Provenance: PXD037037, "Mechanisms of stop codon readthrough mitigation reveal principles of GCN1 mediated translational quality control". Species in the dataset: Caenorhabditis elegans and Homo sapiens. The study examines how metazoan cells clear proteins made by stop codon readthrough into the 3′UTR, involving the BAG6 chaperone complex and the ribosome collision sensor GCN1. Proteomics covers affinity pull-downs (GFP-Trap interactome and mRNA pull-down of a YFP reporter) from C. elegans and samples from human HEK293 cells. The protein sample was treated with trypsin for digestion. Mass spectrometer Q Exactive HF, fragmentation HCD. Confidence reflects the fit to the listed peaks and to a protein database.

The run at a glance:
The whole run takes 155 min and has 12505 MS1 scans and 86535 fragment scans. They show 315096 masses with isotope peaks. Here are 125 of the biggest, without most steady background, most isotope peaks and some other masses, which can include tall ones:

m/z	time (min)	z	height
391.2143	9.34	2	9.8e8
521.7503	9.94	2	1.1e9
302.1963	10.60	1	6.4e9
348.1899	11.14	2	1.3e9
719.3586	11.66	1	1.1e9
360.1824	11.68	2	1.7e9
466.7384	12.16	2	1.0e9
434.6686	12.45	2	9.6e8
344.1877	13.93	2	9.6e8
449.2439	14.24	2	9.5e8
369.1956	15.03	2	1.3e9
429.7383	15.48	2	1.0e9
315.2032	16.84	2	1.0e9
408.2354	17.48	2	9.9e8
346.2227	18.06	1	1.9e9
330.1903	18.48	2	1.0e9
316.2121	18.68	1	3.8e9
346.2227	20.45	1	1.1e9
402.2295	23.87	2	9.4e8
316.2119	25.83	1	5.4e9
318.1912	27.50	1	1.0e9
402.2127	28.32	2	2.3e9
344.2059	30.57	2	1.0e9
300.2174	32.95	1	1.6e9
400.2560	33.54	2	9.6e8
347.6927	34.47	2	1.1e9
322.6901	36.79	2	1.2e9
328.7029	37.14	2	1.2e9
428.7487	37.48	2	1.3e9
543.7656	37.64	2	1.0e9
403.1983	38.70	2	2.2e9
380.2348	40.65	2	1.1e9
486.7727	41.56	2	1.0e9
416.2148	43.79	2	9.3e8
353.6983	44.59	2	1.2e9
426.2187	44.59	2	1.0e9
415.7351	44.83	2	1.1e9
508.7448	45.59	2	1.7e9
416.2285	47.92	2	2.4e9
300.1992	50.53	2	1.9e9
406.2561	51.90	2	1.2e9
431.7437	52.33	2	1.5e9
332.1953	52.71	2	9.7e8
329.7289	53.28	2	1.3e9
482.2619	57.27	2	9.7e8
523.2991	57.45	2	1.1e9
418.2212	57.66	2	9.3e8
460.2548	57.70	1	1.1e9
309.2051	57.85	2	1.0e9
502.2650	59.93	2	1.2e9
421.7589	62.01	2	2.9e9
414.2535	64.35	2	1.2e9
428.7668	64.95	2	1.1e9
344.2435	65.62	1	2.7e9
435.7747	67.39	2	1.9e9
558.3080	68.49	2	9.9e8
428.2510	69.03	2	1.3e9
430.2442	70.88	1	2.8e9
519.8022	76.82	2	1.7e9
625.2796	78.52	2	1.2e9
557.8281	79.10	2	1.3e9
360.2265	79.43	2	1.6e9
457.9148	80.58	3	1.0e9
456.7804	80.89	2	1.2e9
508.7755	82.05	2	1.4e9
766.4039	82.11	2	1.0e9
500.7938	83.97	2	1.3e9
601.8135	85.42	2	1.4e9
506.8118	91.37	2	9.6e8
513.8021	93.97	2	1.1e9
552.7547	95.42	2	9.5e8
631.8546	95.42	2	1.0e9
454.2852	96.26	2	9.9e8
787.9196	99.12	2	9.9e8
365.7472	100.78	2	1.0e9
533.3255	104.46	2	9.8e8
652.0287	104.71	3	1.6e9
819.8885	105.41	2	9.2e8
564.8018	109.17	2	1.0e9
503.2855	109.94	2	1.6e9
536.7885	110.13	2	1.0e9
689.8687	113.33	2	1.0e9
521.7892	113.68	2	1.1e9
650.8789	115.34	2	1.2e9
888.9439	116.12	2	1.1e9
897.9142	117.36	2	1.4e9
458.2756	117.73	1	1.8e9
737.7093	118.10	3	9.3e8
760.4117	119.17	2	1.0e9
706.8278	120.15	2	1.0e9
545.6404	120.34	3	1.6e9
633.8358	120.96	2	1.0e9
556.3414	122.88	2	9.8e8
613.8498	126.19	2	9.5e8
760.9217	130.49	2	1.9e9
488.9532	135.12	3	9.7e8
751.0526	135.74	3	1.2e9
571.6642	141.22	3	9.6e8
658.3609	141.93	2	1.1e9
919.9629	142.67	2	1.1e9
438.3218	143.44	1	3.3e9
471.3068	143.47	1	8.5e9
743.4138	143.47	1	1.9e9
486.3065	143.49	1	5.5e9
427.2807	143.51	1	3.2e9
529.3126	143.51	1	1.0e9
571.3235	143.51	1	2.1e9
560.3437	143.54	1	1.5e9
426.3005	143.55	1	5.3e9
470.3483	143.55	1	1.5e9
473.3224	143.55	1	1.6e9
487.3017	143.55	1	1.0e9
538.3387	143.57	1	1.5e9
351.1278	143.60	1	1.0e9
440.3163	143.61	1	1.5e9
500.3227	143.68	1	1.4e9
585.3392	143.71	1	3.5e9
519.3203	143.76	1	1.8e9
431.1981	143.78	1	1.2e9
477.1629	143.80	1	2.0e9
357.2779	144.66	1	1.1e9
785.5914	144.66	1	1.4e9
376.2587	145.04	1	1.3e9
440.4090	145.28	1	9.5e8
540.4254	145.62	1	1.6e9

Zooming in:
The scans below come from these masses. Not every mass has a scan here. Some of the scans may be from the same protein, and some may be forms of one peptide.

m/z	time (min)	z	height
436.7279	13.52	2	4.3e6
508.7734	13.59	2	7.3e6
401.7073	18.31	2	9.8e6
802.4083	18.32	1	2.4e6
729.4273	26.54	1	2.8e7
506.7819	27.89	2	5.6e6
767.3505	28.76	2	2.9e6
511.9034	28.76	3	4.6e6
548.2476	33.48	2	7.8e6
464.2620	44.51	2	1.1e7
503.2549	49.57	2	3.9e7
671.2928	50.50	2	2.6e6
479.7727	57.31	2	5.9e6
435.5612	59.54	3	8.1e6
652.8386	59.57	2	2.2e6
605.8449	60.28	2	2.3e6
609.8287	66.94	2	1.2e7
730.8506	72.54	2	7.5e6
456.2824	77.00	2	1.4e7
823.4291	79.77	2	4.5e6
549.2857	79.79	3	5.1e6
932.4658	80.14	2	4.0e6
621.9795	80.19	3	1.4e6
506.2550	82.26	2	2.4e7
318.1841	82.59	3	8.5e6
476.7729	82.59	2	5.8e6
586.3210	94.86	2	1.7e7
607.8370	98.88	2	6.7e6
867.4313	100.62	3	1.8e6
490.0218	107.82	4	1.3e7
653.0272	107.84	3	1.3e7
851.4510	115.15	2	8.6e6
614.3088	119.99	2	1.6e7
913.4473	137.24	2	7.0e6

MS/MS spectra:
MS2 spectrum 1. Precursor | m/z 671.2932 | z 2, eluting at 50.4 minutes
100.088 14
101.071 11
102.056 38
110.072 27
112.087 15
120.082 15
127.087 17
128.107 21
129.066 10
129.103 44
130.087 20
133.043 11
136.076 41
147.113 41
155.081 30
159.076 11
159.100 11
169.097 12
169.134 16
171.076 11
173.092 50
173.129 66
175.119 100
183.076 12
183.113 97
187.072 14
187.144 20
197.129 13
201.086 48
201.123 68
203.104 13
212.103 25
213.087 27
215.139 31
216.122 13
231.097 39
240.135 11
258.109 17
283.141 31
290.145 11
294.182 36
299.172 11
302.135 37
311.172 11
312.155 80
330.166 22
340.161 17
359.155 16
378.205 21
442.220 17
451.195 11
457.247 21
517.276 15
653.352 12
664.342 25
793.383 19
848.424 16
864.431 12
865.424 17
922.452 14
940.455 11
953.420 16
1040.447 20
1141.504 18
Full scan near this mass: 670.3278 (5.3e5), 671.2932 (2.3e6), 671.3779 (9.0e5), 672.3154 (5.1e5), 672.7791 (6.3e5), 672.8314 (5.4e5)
What it could be:
- AETSC(cam)EFQVDR | very strong
Source protein: Kettin homolog (ketn-1, V6CLP5)
Peak assignments:
mz,ion
175.119,y1
173.092,a2
201.086,b2
102.056,imm E
302.135,b3
664.342,y5
1040.447,y8
793.383,y6
1141.504,y9
953.420,y7
112.087,imm R-NH3
517.276,y4
120.082,imm F
183.076,b2-H2O
133.043,imm C(cam)
290.145,y2
101.071,imm Q

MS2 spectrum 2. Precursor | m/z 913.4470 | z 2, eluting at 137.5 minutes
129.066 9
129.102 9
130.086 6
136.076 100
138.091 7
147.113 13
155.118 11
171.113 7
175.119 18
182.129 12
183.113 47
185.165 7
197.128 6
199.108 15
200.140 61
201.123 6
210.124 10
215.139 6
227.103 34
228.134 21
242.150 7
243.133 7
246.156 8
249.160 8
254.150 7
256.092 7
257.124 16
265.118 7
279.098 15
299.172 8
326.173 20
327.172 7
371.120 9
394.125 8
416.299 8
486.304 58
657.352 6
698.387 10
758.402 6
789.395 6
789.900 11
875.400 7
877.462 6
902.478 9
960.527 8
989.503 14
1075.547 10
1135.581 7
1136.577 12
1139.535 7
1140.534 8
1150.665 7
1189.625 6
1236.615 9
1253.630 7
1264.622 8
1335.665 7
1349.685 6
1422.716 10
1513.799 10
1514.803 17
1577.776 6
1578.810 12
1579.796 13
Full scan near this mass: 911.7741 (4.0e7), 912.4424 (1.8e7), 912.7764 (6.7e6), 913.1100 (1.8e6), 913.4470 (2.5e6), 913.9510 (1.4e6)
What it could be:
- GAQFSAQFSGFPDPTIR | very strong
Source protein: Kettin homolog (ketn-1, V6CLP5)
Peak assignments:
mz,ion
486.304,y4
175.119,y1
257.124,b3
989.503,y9
1136.577,y10
698.387,y6
1422.716,y13
129.066,b2
902.478,y8
1264.622,y11
1335.665,y12

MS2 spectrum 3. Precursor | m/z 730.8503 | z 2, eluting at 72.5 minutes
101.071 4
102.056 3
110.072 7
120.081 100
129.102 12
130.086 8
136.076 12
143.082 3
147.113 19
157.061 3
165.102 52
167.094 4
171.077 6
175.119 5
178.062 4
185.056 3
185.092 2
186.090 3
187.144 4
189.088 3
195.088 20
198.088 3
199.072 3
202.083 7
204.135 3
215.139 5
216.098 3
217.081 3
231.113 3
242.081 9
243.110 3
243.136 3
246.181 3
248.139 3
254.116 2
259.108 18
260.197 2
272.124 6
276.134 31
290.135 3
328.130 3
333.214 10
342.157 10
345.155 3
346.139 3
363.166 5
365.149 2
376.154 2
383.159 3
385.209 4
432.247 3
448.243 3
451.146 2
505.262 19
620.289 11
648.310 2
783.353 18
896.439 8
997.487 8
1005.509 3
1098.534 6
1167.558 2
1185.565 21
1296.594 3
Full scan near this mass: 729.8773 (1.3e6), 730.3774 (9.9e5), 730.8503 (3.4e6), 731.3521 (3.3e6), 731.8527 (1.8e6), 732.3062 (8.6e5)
What it could be:
- FQSTTLYDGDSVK | very strong
Source protein: Kettin homolog (ketn-1, V6CLP5)
Peak assignments:
mz,ion
120.081,imm F
276.134,b2
1185.565,y11
147.113,y1
505.262,y5
259.108,b2-NH3
783.353,y7
136.076,imm Y
129.102,y1-H2O
620.289,y6
333.214,y3
130.086,y1-NH3
896.439,y8
997.487,y9
1098.534,y10
272.124,internal-STT-H2O
171.077,internal-ST-H2O
215.139,internal-TL
363.166,b3
101.071,imm Q
187.144,internal-TL-CO
189.088,internal-ST
246.181,y2
216.098,internal-QS
345.155,b3-H2O
198.088,internal-QS-H2O
448.243,y4
248.139,a2
346.139,b3-NH3
290.135,internal-STT
648.310,y12-H2O 2+
451.146,internal-YDGD
1167.558,y11-H2O

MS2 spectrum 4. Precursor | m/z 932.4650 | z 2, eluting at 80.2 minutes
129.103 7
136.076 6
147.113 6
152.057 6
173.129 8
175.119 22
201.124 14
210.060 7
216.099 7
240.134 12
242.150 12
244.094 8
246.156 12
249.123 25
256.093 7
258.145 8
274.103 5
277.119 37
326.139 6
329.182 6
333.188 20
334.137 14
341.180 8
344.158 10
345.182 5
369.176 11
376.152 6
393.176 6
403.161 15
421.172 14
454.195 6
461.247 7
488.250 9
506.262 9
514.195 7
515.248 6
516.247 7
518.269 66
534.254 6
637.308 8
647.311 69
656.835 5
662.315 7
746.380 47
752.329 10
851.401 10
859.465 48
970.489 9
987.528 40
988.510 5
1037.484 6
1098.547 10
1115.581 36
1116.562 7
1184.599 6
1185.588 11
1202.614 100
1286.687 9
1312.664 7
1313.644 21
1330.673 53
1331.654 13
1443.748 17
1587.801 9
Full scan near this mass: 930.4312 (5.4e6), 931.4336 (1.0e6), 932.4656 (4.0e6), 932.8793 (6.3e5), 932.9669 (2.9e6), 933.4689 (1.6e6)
What it could be:
- FEGSLQSQQLVEGQSAR | very strong
Source protein: Kettin homolog (ketn-1, V6CLP5)
Peak assignments:
mz,ion
1202.614,y11
647.311,y6
518.269,y5
1330.673,y12
859.465,y8
746.380,y7
987.528,y9
277.119,b2
1115.581,y10
249.123,a2
175.119,y1
1313.644,y12-NH3
333.188,y3
1443.748,y13
403.161,b4-H2O
421.172,b4
201.124,internal-SL
334.137,b3
240.134,internal-GSL-H2O
242.150,internal-LQ
246.156,y2
1185.588,y11-NH3
344.158,internal-QSQ
1098.547,y10-NH3
1587.801,y15
506.262,a5
970.489,y9-NH3
173.129,internal-SL-CO
258.145,internal-GSL
1312.664,y12-H2O
516.247,b5-H2O
216.099,internal-QS
256.093,internal-EGS-H2O
461.247,y4
662.315,b6
393.176,a4
1184.599,y11-H2O
534.254,b5
329.182,internal-SLQ
274.103,internal-EGS
656.835,y12-H2O 2+

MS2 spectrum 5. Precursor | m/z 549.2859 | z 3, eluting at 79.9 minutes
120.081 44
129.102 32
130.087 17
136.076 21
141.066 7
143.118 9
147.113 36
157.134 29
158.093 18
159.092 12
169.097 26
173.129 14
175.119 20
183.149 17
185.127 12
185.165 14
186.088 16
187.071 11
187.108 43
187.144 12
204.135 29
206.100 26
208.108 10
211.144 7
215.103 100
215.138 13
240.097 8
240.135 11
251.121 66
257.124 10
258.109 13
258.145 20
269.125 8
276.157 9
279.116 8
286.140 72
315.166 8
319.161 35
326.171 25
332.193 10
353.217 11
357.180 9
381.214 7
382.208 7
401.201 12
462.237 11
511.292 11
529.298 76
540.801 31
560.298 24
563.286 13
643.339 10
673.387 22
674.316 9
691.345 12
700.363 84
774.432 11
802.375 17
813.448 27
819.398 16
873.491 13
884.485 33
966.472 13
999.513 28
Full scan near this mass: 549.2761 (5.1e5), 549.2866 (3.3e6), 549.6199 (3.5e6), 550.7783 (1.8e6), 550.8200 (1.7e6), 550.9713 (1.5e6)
What it could be:
- NAAGEAVSTATIEVQGK | very strong
Source protein: Kettin homolog (ketn-1, V6CLP5)
Peak assignments:
mz,ion
187.108,y2-NH3
147.113,y1
129.102,y1-H2O
204.135,y2
560.298,y5
673.387,y6
158.093,a2
130.087,y1-NH3
186.088,b2
774.432,y7
257.124,b3
332.193,y3
240.097,b3-NH3
315.166,y3-NH3

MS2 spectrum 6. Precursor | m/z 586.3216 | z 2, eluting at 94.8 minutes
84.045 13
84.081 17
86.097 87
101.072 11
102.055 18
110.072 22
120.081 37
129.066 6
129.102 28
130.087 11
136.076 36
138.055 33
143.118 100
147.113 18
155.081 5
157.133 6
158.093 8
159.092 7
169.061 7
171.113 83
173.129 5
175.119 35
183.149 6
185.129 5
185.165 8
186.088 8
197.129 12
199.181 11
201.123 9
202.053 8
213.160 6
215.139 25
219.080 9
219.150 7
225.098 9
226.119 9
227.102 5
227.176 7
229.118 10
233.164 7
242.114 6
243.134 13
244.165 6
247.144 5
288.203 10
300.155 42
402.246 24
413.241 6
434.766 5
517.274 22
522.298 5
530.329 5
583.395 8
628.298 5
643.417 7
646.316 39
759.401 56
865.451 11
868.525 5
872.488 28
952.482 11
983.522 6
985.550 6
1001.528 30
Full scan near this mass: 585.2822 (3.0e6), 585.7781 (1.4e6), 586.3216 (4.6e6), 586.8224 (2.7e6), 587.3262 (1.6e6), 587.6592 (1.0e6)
What it could be:
- AVEILEDNLR | very strong
Source protein: Kettin homolog (ketn-1, V6CLP5)
Peak assignments:
mz,ion
143.118,a2
86.097,imm L/I
171.113,b2
759.401,y6
300.155,b3
646.316,y5
175.119,y1
1001.528,y8
872.488,y7
215.139,internal-EI-CO
402.246,y3
517.274,y4
102.055,imm E
84.045,imm E-H2O
243.134,internal-EI
199.181,internal-IL-CO
288.203,y2
229.118,internal-VE
201.123,internal-VE-CO
158.093,y1-NH3
227.176,internal-IL
983.522,y8-H2O
413.241,b4

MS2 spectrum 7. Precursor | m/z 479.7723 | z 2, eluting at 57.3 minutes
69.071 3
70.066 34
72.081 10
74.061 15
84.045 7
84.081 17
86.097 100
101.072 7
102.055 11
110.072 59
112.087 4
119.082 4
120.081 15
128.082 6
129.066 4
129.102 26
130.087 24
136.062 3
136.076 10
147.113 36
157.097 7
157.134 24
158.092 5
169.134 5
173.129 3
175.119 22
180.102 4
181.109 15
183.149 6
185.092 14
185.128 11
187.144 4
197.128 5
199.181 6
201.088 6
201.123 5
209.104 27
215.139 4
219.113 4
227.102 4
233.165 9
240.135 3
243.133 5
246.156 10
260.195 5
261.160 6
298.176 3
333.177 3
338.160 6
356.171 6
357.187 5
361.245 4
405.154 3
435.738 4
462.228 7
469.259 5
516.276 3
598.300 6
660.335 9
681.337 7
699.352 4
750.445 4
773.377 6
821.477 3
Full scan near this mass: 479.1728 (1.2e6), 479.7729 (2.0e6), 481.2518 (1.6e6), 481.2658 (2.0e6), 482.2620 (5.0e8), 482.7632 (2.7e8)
What it could be:
- HAFLETIK | very strong
Source protein: Programmed cell death protein 10 homolog (ccm-3, Q17958)
Peak assignments:
mz,ion
86.097,imm L/I
110.072,imm H
147.113,y1
209.104,b2
129.102,y1-H2O
130.087,y1-NH3
84.081,imm K-NH3
74.061,imm T
120.081,imm F
181.109,a2
102.055,imm E
233.165,internal-FL-CO
681.337,b6-H2O
84.045,imm E-H2O
598.300,b5
261.160,internal-FL
338.160,b3-H2O
356.171,b3
260.195,y2
243.133,internal-LE
469.259,b4
197.128,internal-TI-H2O
699.352,b6
187.144,internal-TI-CO
361.245,y3
750.445,y6
215.139,internal-TI
219.113,internal-AF
821.477,y7

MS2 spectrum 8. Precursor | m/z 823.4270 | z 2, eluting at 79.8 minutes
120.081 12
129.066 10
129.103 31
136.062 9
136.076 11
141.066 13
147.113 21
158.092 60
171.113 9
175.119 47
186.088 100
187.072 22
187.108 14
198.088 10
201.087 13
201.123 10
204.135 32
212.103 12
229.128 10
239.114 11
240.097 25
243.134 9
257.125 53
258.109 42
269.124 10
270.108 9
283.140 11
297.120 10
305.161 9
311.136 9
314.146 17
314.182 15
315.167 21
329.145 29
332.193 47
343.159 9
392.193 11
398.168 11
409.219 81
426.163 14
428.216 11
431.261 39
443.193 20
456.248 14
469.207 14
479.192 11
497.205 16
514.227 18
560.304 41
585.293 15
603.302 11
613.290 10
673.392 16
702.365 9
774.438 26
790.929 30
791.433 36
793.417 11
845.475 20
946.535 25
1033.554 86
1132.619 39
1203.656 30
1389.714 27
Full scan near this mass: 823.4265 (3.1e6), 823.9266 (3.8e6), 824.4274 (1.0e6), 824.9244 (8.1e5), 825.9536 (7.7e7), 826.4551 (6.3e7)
The same neutral mass as scan 5, in a different charge state and at about the same time. Recurring here: scan 5's b2, b3, y1, y2, y3, y5, y6 and y7.
What it could be:
- NAAGEAVSTATIEVQGK | very strong
Source protein: Kettin homolog (ketn-1, V6CLP5)
Peak assignments:
mz,ion
186.088,b2
1033.554,y10
158.092,a2
257.125,b3
332.193,y3
258.109,internal-AGE
560.304,y5
431.261,y4
1132.619,y11
204.135,y2
129.103,y1-H2O
1203.656,y12
329.145,internal-AAGE
1389.714,y14
774.438,y7
240.097,b3-NH3
187.072,internal-GE
315.167,y3-NH3
147.113,y1
443.193,b5
845.475,y8
514.227,b6
314.146,b4
497.205,b6-NH3
673.392,y6
314.182,y3-H2O
426.163,b5-NH3
187.108,y2-NH3
201.087,internal-EA
239.114,b3-H2O
229.128,a3
129.066,internal-AG
613.290,b7
297.120,b4-NH3
171.113,internal-AV
243.134,internal-IE

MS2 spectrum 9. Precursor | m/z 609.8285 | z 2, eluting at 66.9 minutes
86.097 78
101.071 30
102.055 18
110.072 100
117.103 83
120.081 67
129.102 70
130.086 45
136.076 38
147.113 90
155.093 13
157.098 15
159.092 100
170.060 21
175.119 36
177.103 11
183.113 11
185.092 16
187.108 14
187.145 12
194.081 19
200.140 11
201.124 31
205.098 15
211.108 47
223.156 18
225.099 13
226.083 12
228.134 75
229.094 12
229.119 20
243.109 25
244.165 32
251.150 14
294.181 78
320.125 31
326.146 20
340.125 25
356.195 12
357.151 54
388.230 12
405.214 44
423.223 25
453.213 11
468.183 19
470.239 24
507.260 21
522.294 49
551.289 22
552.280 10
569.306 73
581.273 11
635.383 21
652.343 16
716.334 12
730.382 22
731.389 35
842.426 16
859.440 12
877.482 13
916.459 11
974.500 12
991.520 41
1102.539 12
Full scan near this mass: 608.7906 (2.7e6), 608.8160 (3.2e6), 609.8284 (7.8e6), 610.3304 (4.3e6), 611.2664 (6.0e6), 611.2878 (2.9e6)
What it could be:
- VQNNQIVEFK | very strong
Source protein: Uncharacterized integrin beta-like protein C05D9.3 (C05D9.3, Q9GYK2)
Peak assignments:
mz,ion
147.113,y1
86.097,imm L/I
294.181,y2
228.134,b2
129.102,y1-H2O
120.081,imm F
357.151,internal-QNN
522.294,y4
211.108,b2-NH3
130.086,y1-NH3
405.214,y3-H2O
991.520,y8
101.071,imm Q
423.223,y3
470.239,internal-NNQI
551.289,y9-H2O 2+
635.383,y5
102.055,imm E
877.482,y7
356.195,internal-NQI
974.500,y8-NH3
200.140,a2

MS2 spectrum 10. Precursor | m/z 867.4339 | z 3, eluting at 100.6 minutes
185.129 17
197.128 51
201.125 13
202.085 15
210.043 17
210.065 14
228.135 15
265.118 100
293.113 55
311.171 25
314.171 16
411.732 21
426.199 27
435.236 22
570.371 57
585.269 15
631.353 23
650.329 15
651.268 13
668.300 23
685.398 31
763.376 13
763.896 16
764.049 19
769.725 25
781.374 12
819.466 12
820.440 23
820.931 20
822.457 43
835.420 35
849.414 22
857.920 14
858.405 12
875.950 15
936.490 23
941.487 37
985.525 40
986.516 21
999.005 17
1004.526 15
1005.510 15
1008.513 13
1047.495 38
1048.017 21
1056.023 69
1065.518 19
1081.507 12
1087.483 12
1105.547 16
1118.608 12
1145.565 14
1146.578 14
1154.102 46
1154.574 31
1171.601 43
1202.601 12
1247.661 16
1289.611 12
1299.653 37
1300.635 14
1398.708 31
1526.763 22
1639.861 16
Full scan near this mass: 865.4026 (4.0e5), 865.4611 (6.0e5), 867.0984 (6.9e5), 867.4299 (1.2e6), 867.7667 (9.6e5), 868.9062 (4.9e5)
What it could be:
- YEPVNDNQLQVQWYHDGRPLK at M+1 | very strong
Source protein: Kettin homolog (ketn-1, V6CLP5)
Peak assignments:
mz,ion
265.118,a2
1056.023,y17 2+
570.371,y5
293.113,b2
197.128,internal-PV
1154.102,y19 2+
822.457,y7
1171.601,y9
985.525,y8
1047.495,y17-NH3 2+
1299.653,y10
941.487,y15 2+
1154.574,y9-NH3
1398.708,y11
685.398,y6
426.199,internal-PVND
311.171,internal-PVN
769.725,y19 3+
820.440,y13 2+
668.300,internal-PVNDNQ
1526.763,y12
411.732,y7 2+
999.005,y16 2+
763.896,y12 2+
1105.547,y18 2+
1639.861,y13
585.269,b5-H2O
228.135,internal-QV
875.950,y14-NH3 2+
650.329,y10 2+
1300.635,b11
1145.565,y19-NH3 2+

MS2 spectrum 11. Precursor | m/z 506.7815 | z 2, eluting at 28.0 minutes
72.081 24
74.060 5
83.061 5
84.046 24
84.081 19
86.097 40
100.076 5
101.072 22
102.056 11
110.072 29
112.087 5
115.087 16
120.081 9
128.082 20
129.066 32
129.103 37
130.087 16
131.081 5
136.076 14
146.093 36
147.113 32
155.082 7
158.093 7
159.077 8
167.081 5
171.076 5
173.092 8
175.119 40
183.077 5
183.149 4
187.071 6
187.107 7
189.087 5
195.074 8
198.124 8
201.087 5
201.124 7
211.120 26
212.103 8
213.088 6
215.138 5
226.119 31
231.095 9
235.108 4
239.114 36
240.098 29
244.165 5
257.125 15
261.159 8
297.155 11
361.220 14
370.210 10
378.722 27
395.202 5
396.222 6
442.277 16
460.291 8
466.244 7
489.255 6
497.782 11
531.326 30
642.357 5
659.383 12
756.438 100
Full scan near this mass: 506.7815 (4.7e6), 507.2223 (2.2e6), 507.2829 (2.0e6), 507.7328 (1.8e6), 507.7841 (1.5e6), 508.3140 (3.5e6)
What it could be:
- QQPQAVSVR | very strong
Source protein: Uncharacterized integrin beta-like protein C05D9.3 (C05D9.3, Q9GYK2)
Peak assignments:
mz,ion
756.438,y7
175.119,y1
239.114,b2-H2O
226.119,internal-QP
531.326,y5
240.098,b2-NH3
378.722,y7 2+
72.081,imm V
84.046,imm Q-NH3
101.072,a1
442.277,y4-H2O
257.125,b2
361.220,y3
659.383,y6
297.155,internal-PQA
370.210,y7-NH3 2+
198.124,internal-QP-CO
460.291,y4
158.093,y1-NH3
187.107,internal-VS
396.222,internal-PQAV
642.357,y6-NH3
112.087,imm R-NH3

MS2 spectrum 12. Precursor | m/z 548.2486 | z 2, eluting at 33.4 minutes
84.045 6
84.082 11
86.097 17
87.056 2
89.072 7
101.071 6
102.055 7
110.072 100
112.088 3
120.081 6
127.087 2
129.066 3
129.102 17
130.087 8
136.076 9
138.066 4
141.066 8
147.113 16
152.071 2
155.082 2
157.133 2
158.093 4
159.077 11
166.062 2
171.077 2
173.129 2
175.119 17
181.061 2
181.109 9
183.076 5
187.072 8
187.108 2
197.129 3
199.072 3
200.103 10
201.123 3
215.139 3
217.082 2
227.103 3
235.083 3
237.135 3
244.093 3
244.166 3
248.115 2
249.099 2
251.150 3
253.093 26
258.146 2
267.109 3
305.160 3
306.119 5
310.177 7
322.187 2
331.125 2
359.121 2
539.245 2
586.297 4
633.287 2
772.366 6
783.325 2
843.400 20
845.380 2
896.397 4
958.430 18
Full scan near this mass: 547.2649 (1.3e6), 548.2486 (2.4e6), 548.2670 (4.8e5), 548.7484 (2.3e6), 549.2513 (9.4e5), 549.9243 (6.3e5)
What it could be:
- HDAGEYTFR | very strong
Source protein: Kettin homolog (ketn-1, V6CLP5)
Peak assignments:
mz,ion
110.072,imm H
253.093,b2
843.400,y7
958.430,y8
175.119,y1
159.077,internal-DA-CO
136.076,imm Y
187.072,internal-DA
102.055,imm E
772.366,y6
120.081,imm F
84.045,imm E-H2O
101.071,internal-AG-CO
306.119,b3-H2O
158.093,y1-NH3
586.297,y4
244.093,internal-DAG
235.083,b2-H2O
305.160,y2-NH3
129.066,internal-AG
112.088,imm R-NH3
539.245,precursor-H2O 2+
322.187,y2

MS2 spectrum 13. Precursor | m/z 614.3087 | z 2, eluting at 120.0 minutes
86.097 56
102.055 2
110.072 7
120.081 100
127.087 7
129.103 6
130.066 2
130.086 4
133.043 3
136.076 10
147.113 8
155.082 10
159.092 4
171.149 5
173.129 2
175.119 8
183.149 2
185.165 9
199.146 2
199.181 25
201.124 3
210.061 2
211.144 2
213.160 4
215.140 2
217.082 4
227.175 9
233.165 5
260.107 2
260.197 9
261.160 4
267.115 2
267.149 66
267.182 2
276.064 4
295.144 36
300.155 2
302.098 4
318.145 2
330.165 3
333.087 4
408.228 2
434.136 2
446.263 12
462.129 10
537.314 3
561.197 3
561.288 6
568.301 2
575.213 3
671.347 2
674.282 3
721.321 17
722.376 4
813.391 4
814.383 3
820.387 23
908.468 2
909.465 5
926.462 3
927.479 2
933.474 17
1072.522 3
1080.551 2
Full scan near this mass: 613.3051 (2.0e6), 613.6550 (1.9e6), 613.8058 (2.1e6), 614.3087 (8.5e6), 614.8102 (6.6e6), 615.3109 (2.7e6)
What it could be:
- FFIVC(cam)DGELK | very strong
Source protein: Uncharacterized integrin beta-like protein C05D9.3 (C05D9.3, Q9GYK2)
Peak assignments:
mz,ion
120.081,imm F
267.149,a2
86.097,imm L/I
295.144,b2
820.387,y7
721.321,y6
933.474,y8
446.263,y4
462.129,internal-C(cam)DGE
185.165,internal-IV-CO
260.197,y2
147.113,y1
561.288,y5
129.103,y1-H2O
233.165,internal-FI-CO
302.098,internal-DGE
130.086,y1-NH3
333.087,internal-C(cam)DG
276.064,internal-C(cam)D
261.160,internal-FI
213.160,internal-IV
133.043,imm C(cam)
260.107,internal-VC(cam)
1080.551,y9
102.055,imm E
408.228,b3
300.155,internal-GEL

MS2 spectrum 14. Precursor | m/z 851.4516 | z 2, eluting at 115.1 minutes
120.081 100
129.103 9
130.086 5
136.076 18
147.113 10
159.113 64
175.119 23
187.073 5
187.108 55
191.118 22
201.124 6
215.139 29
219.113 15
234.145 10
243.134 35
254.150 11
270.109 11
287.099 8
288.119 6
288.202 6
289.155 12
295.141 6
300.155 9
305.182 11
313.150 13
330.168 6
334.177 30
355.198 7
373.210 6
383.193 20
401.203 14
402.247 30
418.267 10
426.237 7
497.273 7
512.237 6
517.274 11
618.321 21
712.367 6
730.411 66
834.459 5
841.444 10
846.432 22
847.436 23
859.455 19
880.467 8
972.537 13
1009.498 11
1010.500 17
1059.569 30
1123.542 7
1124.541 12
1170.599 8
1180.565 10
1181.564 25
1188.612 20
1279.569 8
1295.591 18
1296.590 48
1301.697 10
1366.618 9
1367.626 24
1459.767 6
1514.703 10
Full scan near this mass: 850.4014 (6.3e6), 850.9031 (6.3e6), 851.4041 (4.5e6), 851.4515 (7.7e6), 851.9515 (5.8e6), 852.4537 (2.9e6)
What it could be:
- LEGTLESLEPSQLASK | very strong
Source protein: Twinfilin (twf-2, Q20173)
Peak assignments:
mz,ion
730.411,y7
243.134,b2
1059.569,y10
215.139,a2
1188.612,y11
383.193,b4-H2O
859.455,y8
401.203,b4
313.150,internal-PSQ
972.537,y9
305.182,y3
270.109,internal-EGT-H2O
234.145,y2
841.444,y8-H2O
1301.697,y12
147.113,y1
418.267,y4
300.155,b3
129.103,y1-H2O
1170.599,y11-H2O
426.237,internal-PSQL
497.273,internal-PSQLA
288.119,internal-EGT
373.210,a4
1459.767,y14
295.141,internal-PSQ-H2O
330.168,internal-LES
130.086,y1-NH3

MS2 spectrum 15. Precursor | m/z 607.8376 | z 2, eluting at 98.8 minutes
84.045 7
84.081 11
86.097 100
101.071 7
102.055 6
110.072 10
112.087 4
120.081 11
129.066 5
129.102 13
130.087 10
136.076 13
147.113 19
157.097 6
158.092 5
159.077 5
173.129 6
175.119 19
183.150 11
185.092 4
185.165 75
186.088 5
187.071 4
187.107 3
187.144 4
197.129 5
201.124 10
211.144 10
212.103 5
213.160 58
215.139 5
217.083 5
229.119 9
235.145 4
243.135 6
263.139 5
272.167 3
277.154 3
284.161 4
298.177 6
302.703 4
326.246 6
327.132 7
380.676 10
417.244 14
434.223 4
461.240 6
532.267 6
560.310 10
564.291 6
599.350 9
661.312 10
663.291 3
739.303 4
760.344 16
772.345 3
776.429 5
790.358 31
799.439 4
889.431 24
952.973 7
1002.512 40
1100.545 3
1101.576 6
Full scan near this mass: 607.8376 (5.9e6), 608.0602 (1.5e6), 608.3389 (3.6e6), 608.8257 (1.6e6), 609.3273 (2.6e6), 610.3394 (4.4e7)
What it could be:
- IVLVEEDLER | very strong
Source protein: Tropomyosin isoforms c/e (lev-11, Q27249)
Peak assignments:
mz,ion
86.097,imm L/I
185.165,a2
213.160,b2
1002.512,y8
790.358,y6
889.431,y7
175.119,y1
417.244,y3
201.124,internal-VE-CO
661.312,y5
229.119,internal-VE
84.045,imm E-H2O
102.055,imm E
243.135,internal-LE
532.267,y4
326.246,b3
1101.576,y9
215.139,internal-LE-CO
158.092,y1-NH3
112.087,imm R-NH3
772.345,y6-H2O

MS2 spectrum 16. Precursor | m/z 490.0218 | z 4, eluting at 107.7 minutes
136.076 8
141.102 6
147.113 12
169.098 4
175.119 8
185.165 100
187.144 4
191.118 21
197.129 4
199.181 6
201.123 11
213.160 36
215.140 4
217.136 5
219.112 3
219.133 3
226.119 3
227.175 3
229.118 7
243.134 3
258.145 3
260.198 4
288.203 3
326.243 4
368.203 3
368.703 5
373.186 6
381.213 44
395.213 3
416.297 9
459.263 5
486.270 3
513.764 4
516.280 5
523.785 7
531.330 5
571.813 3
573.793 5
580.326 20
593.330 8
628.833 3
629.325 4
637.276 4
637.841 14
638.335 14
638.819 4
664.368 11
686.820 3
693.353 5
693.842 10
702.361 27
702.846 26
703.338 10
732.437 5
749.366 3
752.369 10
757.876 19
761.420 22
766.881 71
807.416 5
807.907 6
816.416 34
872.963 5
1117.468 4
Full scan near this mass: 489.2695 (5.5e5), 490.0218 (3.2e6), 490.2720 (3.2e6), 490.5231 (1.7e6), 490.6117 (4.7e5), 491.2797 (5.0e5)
What it could be:
- IVLVEEDLERTEDRLK | very strong
Source protein: Tropomyosin isoforms c/e (lev-11, Q27249)
Peak assignments:
mz,ion
185.165,a2
766.881,y12 2+
381.213,y6 2+
213.160,b2
816.416,y13 2+
702.361,y11 2+
761.420,y6
580.326,y9 2+
757.876,y12-H2O 2+
637.841,y10 2+
147.113,y1
201.123,internal-VE-CO
693.842,y11-NH3 2+
416.297,y3
523.785,y8 2+
229.118,internal-VE
807.907,y13-NH3 2+
693.353,y11-H2O 2+
872.963,y14 2+
459.263,y7 2+
531.330,y4
807.416,y13-H2O 2+
215.140,internal-LE-CO
629.325,y10-NH3 2+
260.198,y2
326.243,b3
571.813,y9-NH3 2+
243.134,internal-LE
628.833,y10-H2O 2+

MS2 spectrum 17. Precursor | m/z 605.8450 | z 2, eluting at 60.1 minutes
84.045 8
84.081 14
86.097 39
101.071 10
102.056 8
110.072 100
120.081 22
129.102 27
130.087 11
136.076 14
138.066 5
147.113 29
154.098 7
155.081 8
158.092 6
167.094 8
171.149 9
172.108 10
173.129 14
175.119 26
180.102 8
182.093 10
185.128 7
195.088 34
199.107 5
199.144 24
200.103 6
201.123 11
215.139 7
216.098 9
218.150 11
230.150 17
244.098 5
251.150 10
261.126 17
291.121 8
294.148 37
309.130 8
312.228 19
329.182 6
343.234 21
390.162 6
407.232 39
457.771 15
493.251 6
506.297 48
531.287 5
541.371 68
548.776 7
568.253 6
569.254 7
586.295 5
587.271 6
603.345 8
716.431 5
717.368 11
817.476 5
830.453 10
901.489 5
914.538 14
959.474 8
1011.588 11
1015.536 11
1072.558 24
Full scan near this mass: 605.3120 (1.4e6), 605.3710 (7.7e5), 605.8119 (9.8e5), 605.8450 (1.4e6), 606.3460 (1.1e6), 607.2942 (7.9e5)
What it could be:
- QAPPTISQQLK | very strong
Source protein: Kettin homolog (ketn-1, V6CLP5)
Peak assignments:
mz,ion
506.297,y9 2+
86.097,imm L/I
147.113,y1
129.102,y1-H2O
457.771,y8 2+
914.538,y8
84.081,imm K-NH3
1011.588,y9
130.087,y1-NH3
101.071,a1
172.108,a2
182.093,b2-H2O
603.345,y5
84.045,imm Q-NH3
200.103,b2
329.182,internal-ISQ
817.476,y7
716.431,y6

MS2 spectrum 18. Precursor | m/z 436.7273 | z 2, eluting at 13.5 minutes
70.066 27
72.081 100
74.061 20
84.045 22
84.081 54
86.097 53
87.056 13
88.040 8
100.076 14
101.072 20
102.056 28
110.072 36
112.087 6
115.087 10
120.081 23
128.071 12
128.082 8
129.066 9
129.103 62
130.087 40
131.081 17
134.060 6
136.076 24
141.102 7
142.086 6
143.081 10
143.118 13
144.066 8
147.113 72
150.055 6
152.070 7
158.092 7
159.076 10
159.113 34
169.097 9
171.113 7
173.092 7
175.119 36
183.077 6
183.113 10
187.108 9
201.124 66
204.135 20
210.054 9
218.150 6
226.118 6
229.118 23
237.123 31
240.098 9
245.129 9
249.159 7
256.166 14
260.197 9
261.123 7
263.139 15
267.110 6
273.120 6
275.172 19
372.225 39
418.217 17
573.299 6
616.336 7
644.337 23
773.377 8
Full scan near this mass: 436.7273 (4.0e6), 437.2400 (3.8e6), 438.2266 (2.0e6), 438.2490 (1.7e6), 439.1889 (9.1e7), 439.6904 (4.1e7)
What it could be:
- VEASNPAGK | very strong
Source protein: Kettin homolog (ketn-1, V6CLP5)
Peak assignments:
mz,ion
72.081,imm V
147.113,y1
201.124,a2
129.103,y1-H2O
84.081,imm K-NH3
130.087,y1-NH3
372.225,y4
102.056,imm E
70.066,imm P
229.118,b2
644.337,y7
84.045,imm E-H2O
204.135,y2
275.172,y3
87.056,imm N
187.108,y2-NH3
773.377,y8
273.120,internal-ASN
573.299,y6
226.118,internal-PAG

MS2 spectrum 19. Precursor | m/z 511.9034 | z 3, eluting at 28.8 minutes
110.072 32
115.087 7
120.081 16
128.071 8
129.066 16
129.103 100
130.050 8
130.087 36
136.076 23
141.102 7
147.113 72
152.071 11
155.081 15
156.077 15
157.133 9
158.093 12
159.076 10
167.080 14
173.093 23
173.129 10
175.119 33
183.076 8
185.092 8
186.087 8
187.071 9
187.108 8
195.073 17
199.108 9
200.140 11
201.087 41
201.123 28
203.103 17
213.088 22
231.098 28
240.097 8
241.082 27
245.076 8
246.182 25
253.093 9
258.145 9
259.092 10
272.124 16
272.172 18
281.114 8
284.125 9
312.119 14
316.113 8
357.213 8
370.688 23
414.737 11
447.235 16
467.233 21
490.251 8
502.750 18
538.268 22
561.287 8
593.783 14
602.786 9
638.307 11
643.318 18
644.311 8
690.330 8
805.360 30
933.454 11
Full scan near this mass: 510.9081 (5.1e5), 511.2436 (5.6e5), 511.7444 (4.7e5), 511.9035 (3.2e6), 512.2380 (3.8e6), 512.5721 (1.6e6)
What it could be:
- EEAEAAKDEADEVK | very strong
Source protein: Tropomyosin isoforms c/e (lev-11, Q27249)
Peak assignments:
mz,ion
129.103,y1-H2O
147.113,y1
130.087,y1-NH3
805.360,y7
231.098,a2
241.082,b2-H2O
246.182,y2
538.268,y10 2+
467.233,y8 2+
502.750,y9 2+
272.124,internal-AEA
593.783,y11-H2O 2+
312.119,b3-H2O
638.307,y12 2+
933.454,y8
259.092,b2
602.786,y11 2+
357.213,y3-H2O
490.251,y4
690.330,y6
316.113,internal-DEA
561.287,y5

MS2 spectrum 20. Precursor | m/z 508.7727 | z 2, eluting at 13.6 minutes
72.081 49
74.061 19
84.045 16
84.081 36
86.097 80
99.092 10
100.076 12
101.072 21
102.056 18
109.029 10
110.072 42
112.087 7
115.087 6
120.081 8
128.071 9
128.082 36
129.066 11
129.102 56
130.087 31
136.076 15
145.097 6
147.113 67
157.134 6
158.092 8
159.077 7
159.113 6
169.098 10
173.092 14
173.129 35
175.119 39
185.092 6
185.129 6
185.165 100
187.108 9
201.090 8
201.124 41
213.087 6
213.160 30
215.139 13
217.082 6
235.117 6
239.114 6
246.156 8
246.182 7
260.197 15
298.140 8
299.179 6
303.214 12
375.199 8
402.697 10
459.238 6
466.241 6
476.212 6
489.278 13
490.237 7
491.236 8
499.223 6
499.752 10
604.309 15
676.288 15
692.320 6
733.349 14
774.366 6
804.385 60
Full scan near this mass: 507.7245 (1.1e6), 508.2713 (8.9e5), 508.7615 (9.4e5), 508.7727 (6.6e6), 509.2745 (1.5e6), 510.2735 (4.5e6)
What it could be:
- VIAEDADRK | very strong
Source protein: Tropomyosin isoforms c/e (lev-11, Q27249)
Peak assignments:
mz,ion
185.165,a2
86.097,imm L/I
147.113,y1
804.385,y7
129.102,y1-H2O
72.081,imm V
84.081,imm K-NH3
130.087,y1-NH3
213.160,b2
102.056,imm E
84.045,imm E-H2O
604.309,y5
733.349,y6
489.278,y4
303.214,y2
402.697,y7 2+
112.087,imm R-NH3
185.129,internal-IA
459.238,y8 2+
157.134,internal-IA-CO

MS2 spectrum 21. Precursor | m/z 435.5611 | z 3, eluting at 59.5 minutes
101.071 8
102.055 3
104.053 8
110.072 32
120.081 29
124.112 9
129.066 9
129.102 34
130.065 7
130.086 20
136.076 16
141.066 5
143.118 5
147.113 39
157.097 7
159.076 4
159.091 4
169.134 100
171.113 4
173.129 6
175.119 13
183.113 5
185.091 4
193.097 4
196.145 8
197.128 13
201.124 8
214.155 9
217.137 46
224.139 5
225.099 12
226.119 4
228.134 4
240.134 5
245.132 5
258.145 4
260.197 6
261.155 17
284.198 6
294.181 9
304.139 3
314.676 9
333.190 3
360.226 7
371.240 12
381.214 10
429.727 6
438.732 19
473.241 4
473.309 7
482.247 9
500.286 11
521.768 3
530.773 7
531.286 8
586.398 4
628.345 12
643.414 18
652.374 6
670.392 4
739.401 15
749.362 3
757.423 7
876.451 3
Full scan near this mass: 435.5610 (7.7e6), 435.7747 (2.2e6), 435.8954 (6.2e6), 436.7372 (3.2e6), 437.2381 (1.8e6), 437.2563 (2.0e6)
What it could be:
- LMPSHSATVSFK | very strong
Source protein: Uncharacterized integrin beta-like protein C05D9.3 (C05D9.3, Q9GYK2)
Peak assignments:
mz,ion
217.137,a2
147.113,y1
129.102,y1-H2O
110.072,imm H
120.081,imm F
130.086,y1-NH3
438.732,y8 2+
739.401,y7
381.214,y3
294.181,y2
482.247,y9 2+
104.053,imm M
530.773,y10 2+
652.374,y6
429.727,y8-H2O 2+
245.132,b2
473.241,y9-H2O 2+
521.768,y10-H2O 2+
876.451,y8
Apparently also in the isolation window: GAVGIIVNK, 2+, precursor 435.77. Ions: b2 129.066, b3 228.134, y2 261.155, y3 360.226, y4 473.309, y6 643.414

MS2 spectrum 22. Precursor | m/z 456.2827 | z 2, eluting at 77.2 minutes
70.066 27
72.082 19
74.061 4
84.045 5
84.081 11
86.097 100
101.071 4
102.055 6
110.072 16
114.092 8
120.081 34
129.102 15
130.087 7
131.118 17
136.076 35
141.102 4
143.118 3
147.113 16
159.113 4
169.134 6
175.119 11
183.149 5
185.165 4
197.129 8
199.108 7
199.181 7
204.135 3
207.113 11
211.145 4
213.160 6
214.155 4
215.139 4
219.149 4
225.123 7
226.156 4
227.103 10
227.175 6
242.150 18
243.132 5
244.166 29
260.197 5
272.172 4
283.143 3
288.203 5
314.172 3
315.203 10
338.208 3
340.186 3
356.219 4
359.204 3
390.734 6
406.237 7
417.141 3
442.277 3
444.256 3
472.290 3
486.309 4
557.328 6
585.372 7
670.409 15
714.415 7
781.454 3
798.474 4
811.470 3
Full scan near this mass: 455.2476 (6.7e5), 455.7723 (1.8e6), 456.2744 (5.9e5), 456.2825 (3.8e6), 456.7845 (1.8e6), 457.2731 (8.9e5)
What it could be:
- IQILEAPK | very strong
Source protein: Kettin homolog (ketn-1, V6CLP5)
Peak assignments:
mz,ion
86.097,imm L/I
244.166,y2
70.066,imm P
242.150,b2
147.113,y1
129.102,y1-H2O
670.409,y6
84.081,imm K-NH3
315.203,y3
130.087,y1-NH3
225.123,b2-NH3
199.181,internal-IL-CO
390.734,y7-H2O 2+
227.175,internal-IL
557.328,y5
102.055,imm E
84.045,imm E-H2O
243.132,internal-LE
215.139,internal-LE-CO
226.156,y2-H2O
101.071,imm Q
356.219,internal-ILE
214.155,a2
798.474,y7
781.454,y7-NH3
338.208,b3-NH3
314.172,internal-LEA

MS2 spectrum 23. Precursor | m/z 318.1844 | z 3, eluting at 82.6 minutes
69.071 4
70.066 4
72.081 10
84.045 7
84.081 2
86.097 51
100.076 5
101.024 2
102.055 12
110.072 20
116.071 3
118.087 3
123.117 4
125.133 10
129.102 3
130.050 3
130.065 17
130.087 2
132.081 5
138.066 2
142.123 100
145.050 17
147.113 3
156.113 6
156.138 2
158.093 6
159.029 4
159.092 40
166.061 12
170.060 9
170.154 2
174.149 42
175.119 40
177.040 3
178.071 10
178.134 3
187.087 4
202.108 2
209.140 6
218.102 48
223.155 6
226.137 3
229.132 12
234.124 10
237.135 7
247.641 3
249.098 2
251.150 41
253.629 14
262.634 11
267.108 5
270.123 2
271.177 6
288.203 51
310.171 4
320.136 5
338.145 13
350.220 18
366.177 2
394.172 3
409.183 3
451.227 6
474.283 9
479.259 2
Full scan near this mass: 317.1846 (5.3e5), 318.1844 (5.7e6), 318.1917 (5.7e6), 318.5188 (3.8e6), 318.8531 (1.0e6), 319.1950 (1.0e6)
What it could be:
- LHVEWLR | very strong
Source protein: Kettin homolog (ketn-1, V6CLP5)
Peak assignments:
mz,ion
86.097,imm L/I
288.203,y2
251.150,b2
159.092,imm W
175.119,y1
110.072,imm H
350.220,b3
229.132,y3-NH3 2+
102.055,imm E
72.081,imm V
474.283,y3
237.135,internal-HV
84.045,imm E-H2O
223.155,a2
271.177,y2-NH3
209.140,internal-HV-CO
158.093,y1-NH3
366.177,internal-HVE
479.259,b4

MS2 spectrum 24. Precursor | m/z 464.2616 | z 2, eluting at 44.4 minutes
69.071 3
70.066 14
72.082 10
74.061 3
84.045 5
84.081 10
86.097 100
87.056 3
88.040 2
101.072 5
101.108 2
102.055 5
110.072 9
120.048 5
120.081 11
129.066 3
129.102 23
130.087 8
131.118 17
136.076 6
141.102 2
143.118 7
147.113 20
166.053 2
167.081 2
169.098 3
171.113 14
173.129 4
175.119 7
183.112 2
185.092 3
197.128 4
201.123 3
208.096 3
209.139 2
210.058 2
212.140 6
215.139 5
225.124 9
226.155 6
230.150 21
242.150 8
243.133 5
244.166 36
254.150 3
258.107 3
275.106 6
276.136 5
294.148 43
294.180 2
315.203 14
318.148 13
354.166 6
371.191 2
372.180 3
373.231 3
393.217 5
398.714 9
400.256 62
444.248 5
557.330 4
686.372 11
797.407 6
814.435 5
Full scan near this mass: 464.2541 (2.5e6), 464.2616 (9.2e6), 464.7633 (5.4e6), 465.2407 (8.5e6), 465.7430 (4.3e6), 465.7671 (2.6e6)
What it could be:
- IQELEAPK | weak
- IQEIEAPK | weak
Source protein: Kettin homolog (ketn-1, V6CLP5)
Peak assignments (top candidate):
mz,ion
86.097,imm L/I
244.166,y2
129.102,y1-H2O
147.113,y1
70.066,imm P
315.203,y3
686.372,y6
84.081,imm K-NH3
398.714,y7-H2O 2+
225.124,b2-NH3
242.150,b2
130.087,y1-NH3
226.155,y2-H2O
354.166,b3-NH3
797.407,y7-NH3
444.248,y4
101.072,imm Q
102.055,imm E
215.139,internal-EL-CO
84.045,imm E-H2O
814.435,y7
243.133,internal-EL
557.330,y5
372.180,internal-ELE
258.107,internal-QE
169.098,internal-AP
371.191,b3
141.102,internal-AP-CO
101.108,imm K

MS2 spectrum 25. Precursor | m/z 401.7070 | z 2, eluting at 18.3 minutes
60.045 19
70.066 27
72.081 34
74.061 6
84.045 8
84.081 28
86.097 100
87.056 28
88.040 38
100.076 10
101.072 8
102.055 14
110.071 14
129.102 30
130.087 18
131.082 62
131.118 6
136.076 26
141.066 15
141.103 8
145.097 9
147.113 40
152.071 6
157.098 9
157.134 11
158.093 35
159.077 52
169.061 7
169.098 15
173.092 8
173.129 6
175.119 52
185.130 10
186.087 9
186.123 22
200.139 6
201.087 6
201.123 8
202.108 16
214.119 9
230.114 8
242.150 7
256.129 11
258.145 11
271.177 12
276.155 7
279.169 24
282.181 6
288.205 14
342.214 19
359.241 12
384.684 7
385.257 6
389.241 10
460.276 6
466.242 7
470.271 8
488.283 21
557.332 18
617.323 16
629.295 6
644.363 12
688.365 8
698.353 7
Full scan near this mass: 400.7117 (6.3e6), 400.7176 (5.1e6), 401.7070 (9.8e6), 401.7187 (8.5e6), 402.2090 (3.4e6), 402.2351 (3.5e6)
What it could be:
- NAEEALR | very strong
Source protein: Twinfilin (twf-2, Q20173)
Peak assignments:
mz,ion
86.097,imm L/I
175.119,y1
158.093,a2
87.056,a1
488.283,y4
342.214,y3-NH3
617.323,y5
102.055,imm E
288.205,y2
271.177,y2-NH3
359.241,y3
186.087,b2
84.045,imm E-H2O
688.365,y6
470.271,y4-H2O
169.061,b2-NH3

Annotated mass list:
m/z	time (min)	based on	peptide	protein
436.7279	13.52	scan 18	VEASNPAGK	ketn-1
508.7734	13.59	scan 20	VIAEDADRK	lev-11
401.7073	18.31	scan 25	NAEEALR	twf-2
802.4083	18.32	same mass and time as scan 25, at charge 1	NAEEALR	twf-2
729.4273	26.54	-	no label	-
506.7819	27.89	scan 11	QQPQAVSVR	C05D9.3
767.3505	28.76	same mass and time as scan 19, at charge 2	EEAEAAKDEADEVK	lev-11
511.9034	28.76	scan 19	EEAEAAKDEADEVK	lev-11
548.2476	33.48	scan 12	HDAGEYTFR	ketn-1
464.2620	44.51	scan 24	IQELEAPK (I or L uncertain)	ketn-1
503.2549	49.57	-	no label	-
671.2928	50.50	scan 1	AETSC(cam)EFQVDR	ketn-1
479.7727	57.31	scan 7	HAFLETIK	ccm-3
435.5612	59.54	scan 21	LMPSHSATVSFK	C05D9.3
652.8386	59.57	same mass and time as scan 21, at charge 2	LMPSHSATVSFK	C05D9.3
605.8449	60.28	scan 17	QAPPTISQQLK	ketn-1
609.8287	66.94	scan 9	VQNNQIVEFK	C05D9.3
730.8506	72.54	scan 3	FQSTTLYDGDSVK	ketn-1
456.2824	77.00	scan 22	IQILEAPK	ketn-1
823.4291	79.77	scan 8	NAAGEAVSTATIEVQGK	ketn-1
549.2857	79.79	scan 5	NAAGEAVSTATIEVQGK	ketn-1
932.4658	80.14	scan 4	FEGSLQSQQLVEGQSAR	ketn-1
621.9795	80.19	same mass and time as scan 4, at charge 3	FEGSLQSQQLVEGQSAR	ketn-1
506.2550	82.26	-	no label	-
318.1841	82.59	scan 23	LHVEWLR	ketn-1
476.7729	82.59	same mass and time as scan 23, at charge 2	LHVEWLR	ketn-1
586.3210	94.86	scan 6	AVEILEDNLR	ketn-1
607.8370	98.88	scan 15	IVLVEEDLER	lev-11
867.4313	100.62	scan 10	YEPVNDNQLQVQWYHDGRPLK at M+1	ketn-1
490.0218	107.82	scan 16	IVLVEEDLERTEDRLK	lev-11
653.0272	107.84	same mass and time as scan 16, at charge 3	IVLVEEDLERTEDRLK	lev-11
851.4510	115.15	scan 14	LEGTLESLEPSQLASK	twf-2
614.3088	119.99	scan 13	FFIVC(cam)DGELK	C05D9.3
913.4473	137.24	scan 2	GAQFSAQFSGFPDPTIR	ketn-1

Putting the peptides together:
- Scans 1, 2, 3, 4, 5, 6, 8, 10, 12, 17, 18, 22, 23 and 24: 13 peptides of Kettin homolog (ketn-1, V6CLP5). These scans cover residues 812-824, 939-955, 1707-1714, 1945-1955, 3030-3037, 3261-3277, 3382-3390, 3424-3433, 3472-3492, 3854-3860, 4543-4553, 4768-4784 and 4824-4832 of its 4963 residues.
- Scans 9, 11, 13 and 21: 4 peptides of Uncharacterized integrin beta-like protein C05D9.3 (C05D9.3, Q9GYK2). These scans cover residues 102-122, 155-164 and 171-180 of its 423 residues.
- Scans 14 and 25: 2 peptides of Twinfilin (twf-2, Q20173). These scans cover residues 178-184 and 207-222 of its 333 residues.
- Scans 15, 16, 19 and 20: 4 peptides of Tropomyosin isoforms c/e (lev-11, Q27249). These scans cover residues 27-40, 64-79 and 125-133 of its 256 residues.